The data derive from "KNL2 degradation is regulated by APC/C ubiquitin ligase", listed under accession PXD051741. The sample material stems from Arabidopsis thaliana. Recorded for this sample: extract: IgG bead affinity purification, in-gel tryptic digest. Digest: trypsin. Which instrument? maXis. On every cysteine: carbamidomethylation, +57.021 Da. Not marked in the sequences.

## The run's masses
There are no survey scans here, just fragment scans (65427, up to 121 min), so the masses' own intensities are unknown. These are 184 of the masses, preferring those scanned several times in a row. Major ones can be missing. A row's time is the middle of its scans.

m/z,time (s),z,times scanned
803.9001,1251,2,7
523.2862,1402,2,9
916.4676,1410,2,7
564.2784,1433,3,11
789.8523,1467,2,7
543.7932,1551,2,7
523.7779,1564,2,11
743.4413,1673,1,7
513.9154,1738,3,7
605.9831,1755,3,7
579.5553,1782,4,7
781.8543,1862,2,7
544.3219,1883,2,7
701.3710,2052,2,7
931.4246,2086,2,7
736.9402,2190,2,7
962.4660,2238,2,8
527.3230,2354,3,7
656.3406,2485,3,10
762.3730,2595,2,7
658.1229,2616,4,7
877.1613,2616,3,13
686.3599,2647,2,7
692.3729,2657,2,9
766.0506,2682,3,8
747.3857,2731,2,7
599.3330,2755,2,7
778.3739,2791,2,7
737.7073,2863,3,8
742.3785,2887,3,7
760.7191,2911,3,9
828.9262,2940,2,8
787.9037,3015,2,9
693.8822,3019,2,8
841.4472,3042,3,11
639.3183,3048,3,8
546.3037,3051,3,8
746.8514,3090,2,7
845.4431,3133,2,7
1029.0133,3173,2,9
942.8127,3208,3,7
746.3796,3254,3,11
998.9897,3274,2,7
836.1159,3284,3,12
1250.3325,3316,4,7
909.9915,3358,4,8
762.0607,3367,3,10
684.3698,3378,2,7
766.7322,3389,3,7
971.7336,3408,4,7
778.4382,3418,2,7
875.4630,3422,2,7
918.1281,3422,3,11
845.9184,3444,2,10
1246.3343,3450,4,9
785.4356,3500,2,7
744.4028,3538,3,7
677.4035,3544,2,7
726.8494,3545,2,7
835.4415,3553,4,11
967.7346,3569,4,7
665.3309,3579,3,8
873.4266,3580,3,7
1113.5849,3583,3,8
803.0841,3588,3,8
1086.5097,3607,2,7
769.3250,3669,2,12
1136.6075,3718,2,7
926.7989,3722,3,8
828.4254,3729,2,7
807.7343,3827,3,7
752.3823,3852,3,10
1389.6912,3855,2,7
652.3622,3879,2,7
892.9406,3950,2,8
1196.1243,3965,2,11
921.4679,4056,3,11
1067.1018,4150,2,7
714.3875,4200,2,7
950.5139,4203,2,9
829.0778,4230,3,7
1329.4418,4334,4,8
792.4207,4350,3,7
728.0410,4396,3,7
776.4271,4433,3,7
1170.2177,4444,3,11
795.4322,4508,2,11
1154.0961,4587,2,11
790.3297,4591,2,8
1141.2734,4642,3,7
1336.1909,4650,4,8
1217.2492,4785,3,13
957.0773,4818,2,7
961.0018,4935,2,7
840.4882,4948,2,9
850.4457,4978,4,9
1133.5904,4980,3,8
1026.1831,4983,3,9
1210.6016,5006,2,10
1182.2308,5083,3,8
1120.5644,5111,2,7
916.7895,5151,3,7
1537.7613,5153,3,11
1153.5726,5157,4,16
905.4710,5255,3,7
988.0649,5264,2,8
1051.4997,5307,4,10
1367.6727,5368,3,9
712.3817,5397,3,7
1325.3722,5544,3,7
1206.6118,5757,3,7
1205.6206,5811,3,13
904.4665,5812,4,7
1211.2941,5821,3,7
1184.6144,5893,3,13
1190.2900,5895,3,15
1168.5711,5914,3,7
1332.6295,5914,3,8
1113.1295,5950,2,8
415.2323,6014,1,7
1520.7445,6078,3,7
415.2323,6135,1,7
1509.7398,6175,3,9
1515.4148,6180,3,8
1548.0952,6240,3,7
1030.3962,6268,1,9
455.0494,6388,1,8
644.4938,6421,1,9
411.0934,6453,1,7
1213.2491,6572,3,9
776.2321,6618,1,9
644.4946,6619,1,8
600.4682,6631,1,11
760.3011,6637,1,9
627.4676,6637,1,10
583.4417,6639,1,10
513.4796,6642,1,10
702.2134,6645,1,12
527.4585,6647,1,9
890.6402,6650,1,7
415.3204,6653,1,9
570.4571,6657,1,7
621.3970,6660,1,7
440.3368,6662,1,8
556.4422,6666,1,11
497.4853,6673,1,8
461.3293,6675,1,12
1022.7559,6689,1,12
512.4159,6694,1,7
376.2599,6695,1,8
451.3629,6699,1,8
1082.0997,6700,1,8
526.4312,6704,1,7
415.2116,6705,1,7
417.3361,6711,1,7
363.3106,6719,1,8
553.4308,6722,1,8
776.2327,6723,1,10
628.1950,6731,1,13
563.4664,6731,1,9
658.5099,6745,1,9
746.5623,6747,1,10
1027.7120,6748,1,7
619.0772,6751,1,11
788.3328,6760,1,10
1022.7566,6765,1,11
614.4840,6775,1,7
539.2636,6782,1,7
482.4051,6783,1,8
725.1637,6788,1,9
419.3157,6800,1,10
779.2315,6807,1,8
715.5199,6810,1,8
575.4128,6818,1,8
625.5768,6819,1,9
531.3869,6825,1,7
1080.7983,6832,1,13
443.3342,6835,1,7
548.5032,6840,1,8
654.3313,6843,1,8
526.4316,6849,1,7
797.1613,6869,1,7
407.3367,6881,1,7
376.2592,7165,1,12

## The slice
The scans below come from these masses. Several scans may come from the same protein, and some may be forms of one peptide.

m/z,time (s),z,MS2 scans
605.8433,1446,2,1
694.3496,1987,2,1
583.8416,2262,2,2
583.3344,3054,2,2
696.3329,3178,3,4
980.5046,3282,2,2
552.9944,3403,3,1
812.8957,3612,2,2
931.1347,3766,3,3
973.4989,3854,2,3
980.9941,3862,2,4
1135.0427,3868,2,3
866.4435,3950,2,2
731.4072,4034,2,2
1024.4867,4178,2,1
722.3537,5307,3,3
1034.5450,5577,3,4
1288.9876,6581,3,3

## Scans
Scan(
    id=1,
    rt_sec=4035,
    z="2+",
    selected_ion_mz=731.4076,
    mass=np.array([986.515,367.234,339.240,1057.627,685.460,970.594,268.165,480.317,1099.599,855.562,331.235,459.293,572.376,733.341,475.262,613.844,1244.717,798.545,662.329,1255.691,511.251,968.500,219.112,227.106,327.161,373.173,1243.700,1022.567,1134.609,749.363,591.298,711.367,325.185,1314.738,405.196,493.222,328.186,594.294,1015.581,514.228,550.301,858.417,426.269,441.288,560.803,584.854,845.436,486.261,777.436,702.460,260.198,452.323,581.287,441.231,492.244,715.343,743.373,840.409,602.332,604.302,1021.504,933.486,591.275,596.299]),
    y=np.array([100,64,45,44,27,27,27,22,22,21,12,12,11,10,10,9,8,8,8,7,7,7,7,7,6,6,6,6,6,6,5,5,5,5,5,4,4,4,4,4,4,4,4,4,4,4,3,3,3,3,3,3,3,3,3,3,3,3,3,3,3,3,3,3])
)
Explained peaks:
219.112 → b2
260.198 → y2
331.235 → y3
373.173 → int SDGI
405.196 → b3
426.269 → int LLQA
459.293 → y4
572.376 → y5
613.844 → y11-NH3 2+
685.460 → y6
798.545 → y7
855.562 → y8
970.594 → y9
1057.627 → y10
1243.700 → y11
1314.738 → y12
Likeliest peptide: FAWSDGILLQALK
How sure: firm, 99%

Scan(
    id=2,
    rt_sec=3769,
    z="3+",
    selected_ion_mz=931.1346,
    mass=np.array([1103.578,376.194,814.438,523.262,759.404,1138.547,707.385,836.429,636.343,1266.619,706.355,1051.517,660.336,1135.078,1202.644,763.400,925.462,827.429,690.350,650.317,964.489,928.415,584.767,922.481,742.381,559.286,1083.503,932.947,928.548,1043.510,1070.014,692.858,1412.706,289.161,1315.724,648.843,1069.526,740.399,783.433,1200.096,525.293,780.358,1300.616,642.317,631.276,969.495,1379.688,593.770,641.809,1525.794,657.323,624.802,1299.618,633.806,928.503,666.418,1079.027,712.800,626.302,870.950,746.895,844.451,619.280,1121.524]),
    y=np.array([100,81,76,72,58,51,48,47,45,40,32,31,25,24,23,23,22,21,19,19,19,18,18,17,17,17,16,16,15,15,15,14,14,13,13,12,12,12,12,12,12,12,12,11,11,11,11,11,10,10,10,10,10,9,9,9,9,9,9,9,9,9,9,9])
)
Explained peaks:
289.161 → y2
376.194 → y3
523.262 → y4
584.767 → b10-H2O 2+
593.770 → b10 2+
624.802 → y11-H2O 2+
633.806 → y11 2+
636.343 → y5
641.809 → b11-NH3 2+
650.317 → b11 2+
690.350 → y12 2+
707.385 → y6
746.895 → y13 2+
763.400 → b13 2+
827.429 → b14 2+
836.429 → y7
870.950 → b15 2+
925.462 → prec-NH3 3+
964.489 → y8
969.495 → b17-H2O 2+
1051.517 → y9
1069.526 → b19-H2O 2+
1070.014 → b19-NH3 2+
1121.524 → y10-NH3
1135.078 → b20 2+
1138.547 → y10
1200.096 → b21-NH3 2+
1266.619 → y11
1299.618 → b11
1300.616 → b23-NH3 2+
1379.688 → y12
1412.706 → b12
1525.794 → b13
Likeliest peptide: VEHLVDEYNSLLLQSSQEALFSNR
How sure: firm, 99%
Further peaks fit a co-eluting peptide: FSPNTLVPTIVSASWDK, charge 2, m/z 931.49; its peaks: b6 660.336, b7 759.404, y10 1103.578, y11 1202.644, y12 1315.724

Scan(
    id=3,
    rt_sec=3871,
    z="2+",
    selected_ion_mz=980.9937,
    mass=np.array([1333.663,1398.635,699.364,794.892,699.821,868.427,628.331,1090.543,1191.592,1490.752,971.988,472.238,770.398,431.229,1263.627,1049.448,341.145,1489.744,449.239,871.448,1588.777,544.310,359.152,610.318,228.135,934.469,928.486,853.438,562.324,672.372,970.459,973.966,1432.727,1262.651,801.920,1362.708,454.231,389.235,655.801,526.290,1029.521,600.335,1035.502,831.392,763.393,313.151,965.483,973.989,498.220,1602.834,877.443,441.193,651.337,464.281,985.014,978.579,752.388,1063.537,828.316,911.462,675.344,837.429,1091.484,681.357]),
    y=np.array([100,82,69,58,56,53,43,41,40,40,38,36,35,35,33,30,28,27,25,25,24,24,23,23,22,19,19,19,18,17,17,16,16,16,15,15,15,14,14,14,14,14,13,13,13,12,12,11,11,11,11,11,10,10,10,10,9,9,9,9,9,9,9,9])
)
Explained peaks:
228.135 → int GVA
341.145 → b4-H2O
359.152 → b4
389.235 → y3
454.231 → b5-H2O
472.238 → b5
600.335 → a7
610.318 → b7-H2O
628.331 → b7
651.337 → y5
681.357 → b8-H2O
699.364 → b8
752.388 → b9-H2O
770.398 → b9
801.920 → y15 2+
853.438 → b10-H2O
871.448 → b10
971.988 → prec-H2O 2+
1090.543 → y9
1191.592 → y10
1333.663 → y12
1432.727 → y13
1489.744 → y14
1490.752 → y14 iso1
1602.834 → y15
Likeliest peptide: N[Deamidated]GSVIGVAATPQDVDFLEK
How sure: firm, 99%

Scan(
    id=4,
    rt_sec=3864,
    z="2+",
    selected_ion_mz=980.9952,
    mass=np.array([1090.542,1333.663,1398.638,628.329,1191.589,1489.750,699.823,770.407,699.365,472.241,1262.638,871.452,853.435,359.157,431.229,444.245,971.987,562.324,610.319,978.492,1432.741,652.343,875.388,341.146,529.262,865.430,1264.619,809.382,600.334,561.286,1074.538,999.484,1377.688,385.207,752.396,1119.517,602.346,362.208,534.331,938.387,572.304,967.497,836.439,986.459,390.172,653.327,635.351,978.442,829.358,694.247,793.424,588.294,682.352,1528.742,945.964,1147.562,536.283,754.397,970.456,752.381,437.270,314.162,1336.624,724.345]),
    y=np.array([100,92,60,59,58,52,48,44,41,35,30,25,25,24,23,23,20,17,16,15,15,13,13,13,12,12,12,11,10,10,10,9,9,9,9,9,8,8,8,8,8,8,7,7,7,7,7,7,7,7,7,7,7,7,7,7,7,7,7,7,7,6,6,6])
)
Same precursor as scan 3 and at about the same time. Recurring here: scan 3's b8, b9, b10, y9, y10, y12, y13 and y14.
Explained peaks:
341.146 → b4-H2O
359.157 → b4
444.245 → a5
472.241 → b5
529.262 → b6
600.334 → a7
610.319 → b7-H2O
628.329 → b7
699.365 → b8
752.396 → b9-H2O
770.407 → b9
853.435 → b10-H2O
865.430 → y7
871.452 → b10
971.987 → prec-H2O 2+
1090.542 → y9
1191.589 → y10
1262.638 → y11
1333.663 → y12
1432.741 → y13
1489.750 → y14
Likeliest peptide: N[Deamidated]GSVIGVAATPQDVDFLEK
How sure: good, 90%

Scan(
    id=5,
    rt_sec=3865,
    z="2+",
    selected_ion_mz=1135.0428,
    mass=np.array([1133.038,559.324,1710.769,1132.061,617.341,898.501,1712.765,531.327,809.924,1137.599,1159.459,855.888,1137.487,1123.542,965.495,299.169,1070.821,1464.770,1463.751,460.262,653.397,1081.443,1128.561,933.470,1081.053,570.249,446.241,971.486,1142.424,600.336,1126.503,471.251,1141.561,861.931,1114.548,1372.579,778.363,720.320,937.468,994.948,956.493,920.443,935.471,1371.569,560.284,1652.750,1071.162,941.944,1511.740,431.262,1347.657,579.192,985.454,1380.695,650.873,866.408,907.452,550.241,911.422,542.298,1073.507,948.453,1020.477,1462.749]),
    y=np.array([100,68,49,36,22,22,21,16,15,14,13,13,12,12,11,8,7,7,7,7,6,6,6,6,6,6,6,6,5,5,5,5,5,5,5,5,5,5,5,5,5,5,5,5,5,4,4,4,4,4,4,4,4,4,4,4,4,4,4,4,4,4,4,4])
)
Explained peaks:
299.169 → b3
446.241 → b4
531.327 → a5
542.298 → b5-NH3
559.324 → b5
617.341 → y5
855.888 → y14 2+
898.501 → b8
1137.487 → y9-NH3
1371.569 → y11
1372.579 → y11 iso1
1652.750 → b14
1710.769 → y14
Likeliest peptide: AQVFIPELGCTFECPPTFR
How sure: good, 90%

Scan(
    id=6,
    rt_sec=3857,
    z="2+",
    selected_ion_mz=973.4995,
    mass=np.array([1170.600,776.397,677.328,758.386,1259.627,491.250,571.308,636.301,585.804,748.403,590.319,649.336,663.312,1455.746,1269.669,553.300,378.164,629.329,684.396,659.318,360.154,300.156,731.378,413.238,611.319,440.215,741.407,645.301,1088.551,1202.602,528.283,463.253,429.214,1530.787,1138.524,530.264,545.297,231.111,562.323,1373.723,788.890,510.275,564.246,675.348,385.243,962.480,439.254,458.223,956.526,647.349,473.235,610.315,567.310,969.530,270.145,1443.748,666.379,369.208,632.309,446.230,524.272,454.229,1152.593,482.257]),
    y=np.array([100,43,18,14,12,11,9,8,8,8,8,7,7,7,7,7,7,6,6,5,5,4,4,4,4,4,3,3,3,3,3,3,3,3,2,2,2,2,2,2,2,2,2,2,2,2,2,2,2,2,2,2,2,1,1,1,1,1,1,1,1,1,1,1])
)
Explained peaks:
231.111 → b2-H2O
360.154 → b3-H2O
378.164 → b3
429.214 → int EIW
463.253 → a4
473.235 → b4-H2O
491.250 → b4
524.272 → int PPITD
528.283 → y4-H2O
530.264 → int TEIW
585.804 → y10 2+
629.329 → y5-H2O
649.336 → a5
659.318 → b5-H2O
677.328 → b5
748.403 → a6
758.386 → b6-H2O
776.397 → b6
1152.593 → y10-H2O
1170.600 → y10
1269.669 → y11
1455.746 → y12
Likeliest peptide: FTEIWVPPITDTEELR
How sure: good, 90%

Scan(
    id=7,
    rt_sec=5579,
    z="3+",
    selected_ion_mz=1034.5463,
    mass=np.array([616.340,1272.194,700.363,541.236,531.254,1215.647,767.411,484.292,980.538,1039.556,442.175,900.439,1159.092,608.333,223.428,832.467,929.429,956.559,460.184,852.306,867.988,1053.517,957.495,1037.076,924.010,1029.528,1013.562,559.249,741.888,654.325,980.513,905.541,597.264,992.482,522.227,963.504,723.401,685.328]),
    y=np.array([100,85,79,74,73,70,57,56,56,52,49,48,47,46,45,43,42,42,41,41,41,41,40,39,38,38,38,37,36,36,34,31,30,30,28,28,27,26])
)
Explained peaks:
442.175 → b4-H2O
460.184 → b4
531.254 → a5
541.236 → b5-H2O
559.249 → b5
654.325 → b6-H2O
767.411 → b7-H2O
900.439 → b8
980.538 → y18 2+
1037.076 → y19 2+
1159.092 → y21 2+
1215.647 → y22 2+
1272.194 → y23 2+
Likeliest peptide: EGSWVLLDELNLAPQSVLEGLNAILDHR
How sure: good, 90%

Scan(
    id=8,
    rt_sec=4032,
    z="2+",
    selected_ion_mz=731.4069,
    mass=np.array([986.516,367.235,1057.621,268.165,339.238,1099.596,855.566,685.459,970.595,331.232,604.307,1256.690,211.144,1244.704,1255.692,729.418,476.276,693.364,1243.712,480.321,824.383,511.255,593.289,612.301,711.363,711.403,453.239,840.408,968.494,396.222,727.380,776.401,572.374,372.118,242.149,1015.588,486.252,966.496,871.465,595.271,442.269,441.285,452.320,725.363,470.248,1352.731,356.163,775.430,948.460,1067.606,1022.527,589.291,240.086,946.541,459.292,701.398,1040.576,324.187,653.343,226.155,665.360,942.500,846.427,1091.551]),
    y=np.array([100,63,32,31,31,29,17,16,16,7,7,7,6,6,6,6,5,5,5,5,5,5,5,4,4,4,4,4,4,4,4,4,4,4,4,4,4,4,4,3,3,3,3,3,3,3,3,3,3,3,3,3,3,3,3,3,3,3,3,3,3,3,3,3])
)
The same precursor as scan 1 and at about the same time. Recurring here: that scan's y3, y4, y5, y6, y8, y9, y10 and y11.
Explained peaks:
331.232 → y3
442.269 → y4-NH3
459.292 → y4
572.374 → y5
685.459 → y6
855.566 → y8
970.595 → y9
1057.621 → y10
1243.712 → y11
1244.704 → y11 iso1
Likeliest peptide: FAWSDGILLQALK
How sure: firm, 99%

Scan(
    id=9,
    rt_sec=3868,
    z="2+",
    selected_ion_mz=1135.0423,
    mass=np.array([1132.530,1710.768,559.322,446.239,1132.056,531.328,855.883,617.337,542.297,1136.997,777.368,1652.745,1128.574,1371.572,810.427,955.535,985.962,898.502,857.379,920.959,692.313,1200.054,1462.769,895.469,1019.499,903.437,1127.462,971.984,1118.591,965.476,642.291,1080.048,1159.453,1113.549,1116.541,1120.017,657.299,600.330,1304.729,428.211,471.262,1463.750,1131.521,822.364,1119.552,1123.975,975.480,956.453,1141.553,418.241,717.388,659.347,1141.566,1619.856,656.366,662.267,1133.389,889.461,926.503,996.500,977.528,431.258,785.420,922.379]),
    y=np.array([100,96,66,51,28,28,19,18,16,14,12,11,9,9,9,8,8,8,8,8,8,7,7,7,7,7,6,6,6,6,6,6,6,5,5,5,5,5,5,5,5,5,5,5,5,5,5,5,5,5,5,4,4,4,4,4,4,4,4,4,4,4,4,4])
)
The same precursor as scan 5 and at about the same time. The peaks in common include that scan's b4, b5, b8, b14, y5, y11, y14 and y14 2+.
Explained peaks:
418.241 → a4
446.239 → b4
531.328 → a5
542.297 → b5-NH3
559.322 → b5
617.337 → y5
656.366 → b6
777.368 → y6
785.420 → b7
855.883 → y14 2+
898.502 → b8
903.437 → y15-H2O 2+
955.535 → b9
985.962 → y16 2+
1371.572 → y11
1652.745 → b14
1710.768 → y14
Likeliest peptide: AQVFIPELGCTFECPPTFR
How sure: firm, 99%

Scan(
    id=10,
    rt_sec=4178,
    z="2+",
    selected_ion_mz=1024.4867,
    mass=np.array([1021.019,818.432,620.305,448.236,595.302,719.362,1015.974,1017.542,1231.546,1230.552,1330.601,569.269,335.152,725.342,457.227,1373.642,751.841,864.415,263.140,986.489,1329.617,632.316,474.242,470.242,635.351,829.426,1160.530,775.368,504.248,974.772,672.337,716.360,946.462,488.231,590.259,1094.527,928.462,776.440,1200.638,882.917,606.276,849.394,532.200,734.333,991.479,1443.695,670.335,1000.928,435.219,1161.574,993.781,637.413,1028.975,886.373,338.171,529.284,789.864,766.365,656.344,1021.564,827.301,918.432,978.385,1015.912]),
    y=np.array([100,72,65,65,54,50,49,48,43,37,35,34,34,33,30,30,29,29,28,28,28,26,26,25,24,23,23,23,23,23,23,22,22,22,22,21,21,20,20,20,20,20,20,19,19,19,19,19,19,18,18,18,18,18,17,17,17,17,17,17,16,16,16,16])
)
Explained peaks:
263.140 → b2
335.152 → y2
448.236 → y3
595.302 → y4
606.276 → b5
719.362 → b6
818.432 → b7
986.489 → y7
1015.974 → prec-NH3 2+
1230.552 → y9
1231.546 → y9 iso1
1329.617 → y10
Likeliest peptide: VYVDELVEDDYLFICR
How sure: firm, 99%

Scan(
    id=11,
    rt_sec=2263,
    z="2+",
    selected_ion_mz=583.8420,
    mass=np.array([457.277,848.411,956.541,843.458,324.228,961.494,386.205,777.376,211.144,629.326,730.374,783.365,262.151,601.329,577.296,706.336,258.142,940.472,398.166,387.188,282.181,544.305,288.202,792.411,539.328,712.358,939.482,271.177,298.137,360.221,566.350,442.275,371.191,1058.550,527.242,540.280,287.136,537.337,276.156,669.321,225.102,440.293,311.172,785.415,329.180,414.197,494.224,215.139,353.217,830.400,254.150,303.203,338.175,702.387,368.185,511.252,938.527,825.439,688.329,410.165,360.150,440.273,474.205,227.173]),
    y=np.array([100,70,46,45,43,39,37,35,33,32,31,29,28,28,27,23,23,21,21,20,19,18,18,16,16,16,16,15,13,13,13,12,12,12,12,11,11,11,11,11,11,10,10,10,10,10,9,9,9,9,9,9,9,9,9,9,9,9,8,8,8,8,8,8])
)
Explained peaks:
211.144 → b2
254.150 → int PGV
303.203 → y3
311.172 → int PGVG
324.228 → b3
360.221 → y4
387.188 → int LEGS
457.277 → y5
544.305 → y6
566.350 → b5
601.329 → y7
712.358 → y8-H2O
730.374 → y8
825.439 → y9-H2O
843.458 → y9
938.527 → y10-H2O
956.541 → y10
Likeliest peptide: PILLEGSPGVGK
How sure: firm, 99%

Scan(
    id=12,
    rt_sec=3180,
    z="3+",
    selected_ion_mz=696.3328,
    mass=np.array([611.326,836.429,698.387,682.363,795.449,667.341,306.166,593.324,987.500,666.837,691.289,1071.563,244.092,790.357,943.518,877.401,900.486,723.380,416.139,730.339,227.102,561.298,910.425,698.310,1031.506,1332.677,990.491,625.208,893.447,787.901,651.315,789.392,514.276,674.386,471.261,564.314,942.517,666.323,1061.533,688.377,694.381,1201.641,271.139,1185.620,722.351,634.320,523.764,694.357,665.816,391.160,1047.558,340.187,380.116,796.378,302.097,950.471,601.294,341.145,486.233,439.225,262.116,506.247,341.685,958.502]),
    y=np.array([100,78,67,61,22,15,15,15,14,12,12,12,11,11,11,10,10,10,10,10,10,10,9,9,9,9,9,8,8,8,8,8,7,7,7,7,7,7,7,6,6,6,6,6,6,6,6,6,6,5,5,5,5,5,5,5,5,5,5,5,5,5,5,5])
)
Explained peaks:
227.102 → int PE
244.092 → int EN
262.116 → int GGF
302.097 → b3
306.166 → y5 2+
340.187 → int PEI
341.145 → int ENP
341.685 → y6 2+
391.160 → int GGFE
416.139 → b4
514.276 → y4
601.294 → int PEIGGF
611.326 → y5
625.208 → b6-NH3
666.837 → y12 2+
667.341 → y12 2+ iso1
682.363 → y6
723.380 → y13 2+
787.901 → y14 2+
795.449 → y7
836.429 → y15 2+
893.447 → y16 2+
942.517 → y8
1071.563 → y9
1332.677 → y12
Likeliest peptide: GDENPEIGGFEFLAPTTHR
How sure: firm, 99%

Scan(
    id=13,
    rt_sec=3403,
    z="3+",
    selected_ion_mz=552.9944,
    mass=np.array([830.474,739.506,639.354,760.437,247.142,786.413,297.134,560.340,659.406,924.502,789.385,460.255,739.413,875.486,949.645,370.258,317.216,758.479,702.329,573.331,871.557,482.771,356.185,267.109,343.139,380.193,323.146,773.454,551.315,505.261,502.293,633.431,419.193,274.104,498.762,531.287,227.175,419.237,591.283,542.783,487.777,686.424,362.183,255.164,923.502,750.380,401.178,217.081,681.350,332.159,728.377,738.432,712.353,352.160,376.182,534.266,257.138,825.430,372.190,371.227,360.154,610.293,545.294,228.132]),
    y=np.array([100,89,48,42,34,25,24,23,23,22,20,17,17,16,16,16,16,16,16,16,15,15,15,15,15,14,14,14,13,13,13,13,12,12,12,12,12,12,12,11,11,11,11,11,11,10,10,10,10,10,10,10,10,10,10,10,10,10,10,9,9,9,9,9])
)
Explained peaks:
228.132 → b2
371.227 → y8-NH3 2+
560.340 → y6
659.406 → y7
758.479 → y8
786.413 → b7
871.557 → y9
Likeliest peptide: VQLNPAYLVVGTAAIK
How sure: good, 90%

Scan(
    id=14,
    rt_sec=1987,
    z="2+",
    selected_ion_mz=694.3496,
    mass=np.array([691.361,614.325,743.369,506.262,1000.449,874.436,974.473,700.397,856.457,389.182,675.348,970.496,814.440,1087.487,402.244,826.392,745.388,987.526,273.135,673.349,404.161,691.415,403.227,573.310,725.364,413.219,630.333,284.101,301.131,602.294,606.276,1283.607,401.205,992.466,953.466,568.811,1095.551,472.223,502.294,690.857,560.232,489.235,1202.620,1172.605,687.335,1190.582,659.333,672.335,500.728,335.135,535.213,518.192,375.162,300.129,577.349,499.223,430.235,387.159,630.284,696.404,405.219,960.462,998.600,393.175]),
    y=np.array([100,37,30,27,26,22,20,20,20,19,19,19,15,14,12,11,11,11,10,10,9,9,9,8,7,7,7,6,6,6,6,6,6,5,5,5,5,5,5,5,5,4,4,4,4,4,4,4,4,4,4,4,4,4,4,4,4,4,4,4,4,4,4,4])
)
Explained peaks:
300.129 → b3
403.227 → y3
413.219 → b4
502.294 → y4
700.397 → y6
814.440 → y7
974.473 → y8
Likeliest peptide: NANLCNPTVLDR as its M+1 isotope
How sure: fair, 75%
Competing matches: anything else [speculative, 25%]

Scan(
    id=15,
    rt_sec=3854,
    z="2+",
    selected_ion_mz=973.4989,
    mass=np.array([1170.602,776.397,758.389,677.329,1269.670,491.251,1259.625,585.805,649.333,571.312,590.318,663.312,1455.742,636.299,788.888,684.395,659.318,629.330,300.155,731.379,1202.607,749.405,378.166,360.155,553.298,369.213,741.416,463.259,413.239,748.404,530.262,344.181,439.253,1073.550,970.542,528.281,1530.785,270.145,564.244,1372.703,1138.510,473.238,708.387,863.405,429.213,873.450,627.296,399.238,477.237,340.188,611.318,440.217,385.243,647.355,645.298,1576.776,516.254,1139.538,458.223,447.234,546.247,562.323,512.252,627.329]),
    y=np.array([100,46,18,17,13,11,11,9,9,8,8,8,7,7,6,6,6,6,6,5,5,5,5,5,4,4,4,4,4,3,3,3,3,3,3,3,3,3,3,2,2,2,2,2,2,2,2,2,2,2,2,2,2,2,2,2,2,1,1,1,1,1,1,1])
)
Same precursor as scan 6 and at about the same time. The peaks in common include scan 6's b3, b4, b5, b6, y10, y10 2+, y11 and y12.
Explained peaks:
344.181 → int TEI
360.155 → b3-H2O
378.166 → b3
399.238 → y3-H2O
429.213 → int EIW
463.259 → a4
473.238 → b4-H2O
491.251 → b4
528.281 → y4-H2O
530.262 → int TEIW
585.805 → y10 2+
629.330 → y5-H2O
649.333 → a5
659.318 → b5-H2O
677.329 → b5
748.404 → a6
758.389 → b6-H2O
776.397 → b6
863.405 → y7
873.450 → b7
1073.550 → y9
1170.602 → y10
1269.670 → y11
1455.742 → y12
Likeliest peptide: FTEIWVPPITDTEELR
How sure: good, 90%

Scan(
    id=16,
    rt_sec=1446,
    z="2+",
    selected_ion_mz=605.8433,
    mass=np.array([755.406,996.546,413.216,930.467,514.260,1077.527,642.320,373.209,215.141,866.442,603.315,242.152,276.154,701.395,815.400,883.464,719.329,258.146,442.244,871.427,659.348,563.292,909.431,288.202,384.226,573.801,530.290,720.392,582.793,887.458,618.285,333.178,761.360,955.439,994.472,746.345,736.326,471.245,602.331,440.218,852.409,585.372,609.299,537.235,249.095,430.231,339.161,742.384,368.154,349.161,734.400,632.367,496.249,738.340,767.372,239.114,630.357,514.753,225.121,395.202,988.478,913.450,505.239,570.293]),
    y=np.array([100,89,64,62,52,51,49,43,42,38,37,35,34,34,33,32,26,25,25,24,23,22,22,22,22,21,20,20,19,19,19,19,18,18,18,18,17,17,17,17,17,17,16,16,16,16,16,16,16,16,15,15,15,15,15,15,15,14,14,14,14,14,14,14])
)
Explained peaks:
215.141 → b2
258.146 → y2-H2O
276.154 → y2
368.154 → int THE
395.202 → y3-H2O
413.216 → y3
496.249 → y4-H2O
514.260 → y4
642.320 → y5
755.406 → y6
866.442 → y7-NH3
883.464 → y7
996.546 → y8
Likeliest peptide: TILQLQTHEK
How sure: firm, 99%

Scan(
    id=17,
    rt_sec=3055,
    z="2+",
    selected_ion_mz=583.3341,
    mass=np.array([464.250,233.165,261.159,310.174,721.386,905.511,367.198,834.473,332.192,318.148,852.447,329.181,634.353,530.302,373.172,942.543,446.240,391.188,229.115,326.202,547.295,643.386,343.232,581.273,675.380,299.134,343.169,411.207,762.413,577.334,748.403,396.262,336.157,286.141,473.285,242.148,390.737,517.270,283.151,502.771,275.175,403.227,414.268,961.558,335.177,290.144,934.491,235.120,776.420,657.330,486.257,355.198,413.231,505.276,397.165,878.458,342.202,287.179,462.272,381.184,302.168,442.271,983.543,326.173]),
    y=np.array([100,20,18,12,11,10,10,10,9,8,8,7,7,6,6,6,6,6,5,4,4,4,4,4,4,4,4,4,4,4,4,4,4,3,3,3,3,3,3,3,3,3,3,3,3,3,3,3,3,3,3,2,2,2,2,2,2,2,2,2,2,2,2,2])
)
Explained peaks:
233.165 → a2
261.159 → b2
310.174 → y2
329.181 → int ALSG
332.192 → b3
355.198 → int SGIP
367.198 → y3
446.240 → y4-H2O
464.250 → y4
577.334 → y5
634.353 → y6
721.386 → y7
834.473 → y8
905.511 → y9
Likeliest peptide: FLALSGIPGYK
How sure: firm, 99%

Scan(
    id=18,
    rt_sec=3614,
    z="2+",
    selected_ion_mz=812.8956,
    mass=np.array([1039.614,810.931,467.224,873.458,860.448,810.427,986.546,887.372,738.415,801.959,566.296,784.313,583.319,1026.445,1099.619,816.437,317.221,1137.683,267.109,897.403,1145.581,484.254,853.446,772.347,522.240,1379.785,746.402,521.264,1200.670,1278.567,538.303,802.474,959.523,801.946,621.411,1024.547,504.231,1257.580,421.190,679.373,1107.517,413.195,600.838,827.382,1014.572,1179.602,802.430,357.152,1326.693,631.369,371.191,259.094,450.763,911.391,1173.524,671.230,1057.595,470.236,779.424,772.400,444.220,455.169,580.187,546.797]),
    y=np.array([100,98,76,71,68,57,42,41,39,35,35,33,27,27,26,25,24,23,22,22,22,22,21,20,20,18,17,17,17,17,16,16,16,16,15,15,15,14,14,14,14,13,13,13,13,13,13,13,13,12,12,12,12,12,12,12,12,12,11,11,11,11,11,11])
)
Explained peaks:
267.109 → b2
455.169 → b4
738.415 → y6
772.347 → b7
853.446 → y7
887.372 → b8
1278.567 → b11
Likeliest peptide: HEGMFGIDPFFISK
How sure: good, 90%

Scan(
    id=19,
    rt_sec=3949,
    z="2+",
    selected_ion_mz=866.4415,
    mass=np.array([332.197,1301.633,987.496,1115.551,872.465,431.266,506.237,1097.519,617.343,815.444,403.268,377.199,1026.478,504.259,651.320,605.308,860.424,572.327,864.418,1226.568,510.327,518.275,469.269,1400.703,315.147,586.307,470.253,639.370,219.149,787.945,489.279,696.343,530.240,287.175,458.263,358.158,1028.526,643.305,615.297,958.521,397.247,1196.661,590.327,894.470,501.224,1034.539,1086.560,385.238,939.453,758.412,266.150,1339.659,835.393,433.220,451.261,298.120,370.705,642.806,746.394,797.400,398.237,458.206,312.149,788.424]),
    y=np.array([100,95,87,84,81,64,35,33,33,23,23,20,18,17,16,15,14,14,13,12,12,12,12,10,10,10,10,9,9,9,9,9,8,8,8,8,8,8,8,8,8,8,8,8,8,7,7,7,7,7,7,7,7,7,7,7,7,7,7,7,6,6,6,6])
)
Explained peaks:
315.147 → int WQ
332.197 → b3
377.199 → y3
403.268 → a4
431.266 → b4
433.220 → int FVW
506.237 → y4
605.308 → y5
617.343 → b5
642.806 → y11-NH3 2+
643.305 → y11-NH3 2+ iso1
651.320 → y11 2+
815.444 → y7
860.424 → b7
872.465 → y8
987.496 → y9
1115.551 → y10
1301.633 → y11
1400.703 → y12
Likeliest peptide: AIFVWQDGPLVEAMR
How sure: good, 90%

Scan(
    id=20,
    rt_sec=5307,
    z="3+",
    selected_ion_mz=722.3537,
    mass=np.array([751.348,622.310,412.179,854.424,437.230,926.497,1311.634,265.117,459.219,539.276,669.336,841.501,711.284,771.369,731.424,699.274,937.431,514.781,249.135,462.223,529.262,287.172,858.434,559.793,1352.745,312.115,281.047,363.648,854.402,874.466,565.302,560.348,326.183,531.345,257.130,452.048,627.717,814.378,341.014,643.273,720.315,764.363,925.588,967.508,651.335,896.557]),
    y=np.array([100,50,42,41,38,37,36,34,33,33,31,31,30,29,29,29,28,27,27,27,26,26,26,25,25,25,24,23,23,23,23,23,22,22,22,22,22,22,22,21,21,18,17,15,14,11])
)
Explained peaks:
412.179 → b4-H2O
529.262 → b5
622.310 → y4
751.348 → y5
854.424 → b8
937.431 → y6
967.508 → b9
1311.634 → y9
Likeliest peptide: ESNVVDPIINFWEWFNR
How sure: good, 90%

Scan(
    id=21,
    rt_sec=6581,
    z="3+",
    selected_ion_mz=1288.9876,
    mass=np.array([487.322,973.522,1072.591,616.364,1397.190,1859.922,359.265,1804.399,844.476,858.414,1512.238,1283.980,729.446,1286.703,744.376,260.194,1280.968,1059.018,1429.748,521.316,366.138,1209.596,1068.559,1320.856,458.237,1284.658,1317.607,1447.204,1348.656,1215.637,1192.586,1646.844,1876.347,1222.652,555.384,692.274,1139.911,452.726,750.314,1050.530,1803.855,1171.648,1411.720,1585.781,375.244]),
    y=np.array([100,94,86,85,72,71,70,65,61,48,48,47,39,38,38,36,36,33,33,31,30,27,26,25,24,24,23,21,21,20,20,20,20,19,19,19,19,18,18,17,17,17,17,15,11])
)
Explained peaks:
260.194 → y2
359.265 → y3
487.322 → y4
616.364 → y5
729.446 → y6
744.376 → b7
844.476 → y7
858.414 → b8
973.522 → y8
1050.530 → b10-H2O
1068.559 → b10
1072.591 → y9
1171.648 → y10
1215.637 → b11
1411.720 → y12-H2O
1429.748 → y12
Likeliest peptide: IDSSLVENPLFFLNDSETLSTLEEVVEDLEQVLK
How sure: good, 90%

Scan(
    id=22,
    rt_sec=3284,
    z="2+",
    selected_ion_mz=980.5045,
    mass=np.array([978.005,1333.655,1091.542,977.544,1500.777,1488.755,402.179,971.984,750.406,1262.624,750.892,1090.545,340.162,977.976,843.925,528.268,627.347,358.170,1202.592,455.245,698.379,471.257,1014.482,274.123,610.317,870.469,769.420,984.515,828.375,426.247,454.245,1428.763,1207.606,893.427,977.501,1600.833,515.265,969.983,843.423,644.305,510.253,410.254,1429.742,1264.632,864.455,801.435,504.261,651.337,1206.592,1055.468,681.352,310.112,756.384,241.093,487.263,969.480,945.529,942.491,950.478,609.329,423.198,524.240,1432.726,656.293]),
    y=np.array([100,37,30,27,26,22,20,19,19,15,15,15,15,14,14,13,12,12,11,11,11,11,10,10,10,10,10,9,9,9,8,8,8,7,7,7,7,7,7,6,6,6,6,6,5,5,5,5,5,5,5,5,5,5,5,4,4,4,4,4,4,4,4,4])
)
Against scan 3, this peptide measures about 0.98 Da lighter. Shared peaks include scan 3's y5, y9, y12 and y13. Shifted by that mass: that scan's b4 to 358.170, b5 to 471.257, b7 to 627.347, b8 to 698.379, b9 to 769.420.
Explained peaks:
241.093 → b3-H2O
340.162 → b4-H2O
358.170 → b4
471.257 → b5
528.268 → b6
609.329 → b7-H2O
610.317 → b7-NH3
627.347 → b7
651.337 → y5
681.352 → b8-NH3
698.379 → b8
750.406 → y6
769.420 → b9
870.469 → b10
950.478 → b11-NH3
971.984 → prec-NH3 2+
1090.545 → y9
1262.624 → y11
1333.655 → y12
1432.726 → y13
Likeliest peptide: NGSVIGVAATPQDVDFLEK
How sure: firm, 99%

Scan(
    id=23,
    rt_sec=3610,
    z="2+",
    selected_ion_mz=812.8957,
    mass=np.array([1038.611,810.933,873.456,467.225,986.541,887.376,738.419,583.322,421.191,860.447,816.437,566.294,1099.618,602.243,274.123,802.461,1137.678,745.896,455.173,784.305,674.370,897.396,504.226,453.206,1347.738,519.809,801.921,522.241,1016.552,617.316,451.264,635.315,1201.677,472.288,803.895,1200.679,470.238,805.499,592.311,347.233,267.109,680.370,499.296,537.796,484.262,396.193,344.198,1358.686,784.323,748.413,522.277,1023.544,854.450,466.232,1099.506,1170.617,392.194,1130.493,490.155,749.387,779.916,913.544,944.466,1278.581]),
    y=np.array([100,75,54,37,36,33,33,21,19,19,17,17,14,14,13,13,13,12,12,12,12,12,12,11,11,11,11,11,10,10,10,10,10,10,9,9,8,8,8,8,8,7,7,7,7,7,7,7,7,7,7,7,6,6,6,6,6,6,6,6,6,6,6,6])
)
The same precursor as scan 18 and at about the same time. The peaks in common include that scan's b2, b4, b8, b11 and y6.
Explained peaks:
267.109 → b2
347.233 → y3
455.173 → b4
602.243 → b5
738.419 → y6
803.895 → prec-H2O 2+
887.376 → b8
1023.544 → y9
1170.617 → y10
1278.581 → b11
1358.686 → y12
Likeliest peptide: HEGMFGIDPFFISK
How sure: good, 90%

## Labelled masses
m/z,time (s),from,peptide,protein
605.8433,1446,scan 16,TILQLQTHEK,MDN1
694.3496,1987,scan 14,NANLCNPTVLDR as its M+1 isotope (uncertain),"MDN1, if the peptide is right"
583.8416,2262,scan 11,PILLEGSPGVGK,MDN1
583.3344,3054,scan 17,FLALSGIPGYK,MDN1
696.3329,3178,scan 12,GDENPEIGGFEFLAPTTHR,MDN1
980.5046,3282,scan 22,NGSVIGVAATPQDVDFLEK,MDN1
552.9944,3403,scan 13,VQLNPAYLVVGTAAIK,MDN1
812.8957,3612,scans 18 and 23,HEGMFGIDPFFISK,MDN1
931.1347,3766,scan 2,VEHLVDEYNSLLLQSSQEALFSNR,MDN1
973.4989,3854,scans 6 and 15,FTEIWVPPITDTEELR,MDN1
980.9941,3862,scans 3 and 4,N[Deamidated]GSVIGVAATPQDVDFLEK,MDN1
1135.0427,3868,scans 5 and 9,AQVFIPELGCTFECPPTFR,MDN1
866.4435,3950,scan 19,AIFVWQDGPLVEAMR,MDN1
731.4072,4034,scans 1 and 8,FAWSDGILLQALK,MDN1
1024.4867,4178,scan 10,VYVDELVEDDYLFICR,MDN1
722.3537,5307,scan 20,ESNVVDPIINFWEWFNR,MDN1
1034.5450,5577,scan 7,EGSWVLLDELNLAPQSVLEGLNAILDHR,MDN1
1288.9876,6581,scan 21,IDSSLVENPLFFLNDSETLSTLEEVVEDLEQVLK,MDN1

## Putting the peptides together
- Scans 1, 2, 3, 4, 5, 6, 7, 8, 9, 10, 11, 12, 13, 15, 16, 17, 18, 19, 20, 21, 22 and 23: 16 peptides of Midasin (MDN1, A0A1P8AUY4). These scans cover residues 1466-1484, 1498-1512, 1587-1602, 1614-1630, 1735-1767, 1781-1792, 1836-1895, 1923-1938, 2040-2055, 2150-2173, 2187-2220, 2239-2248 and 2369-2379 of its 5400 residues. Scan 14 may belong here too.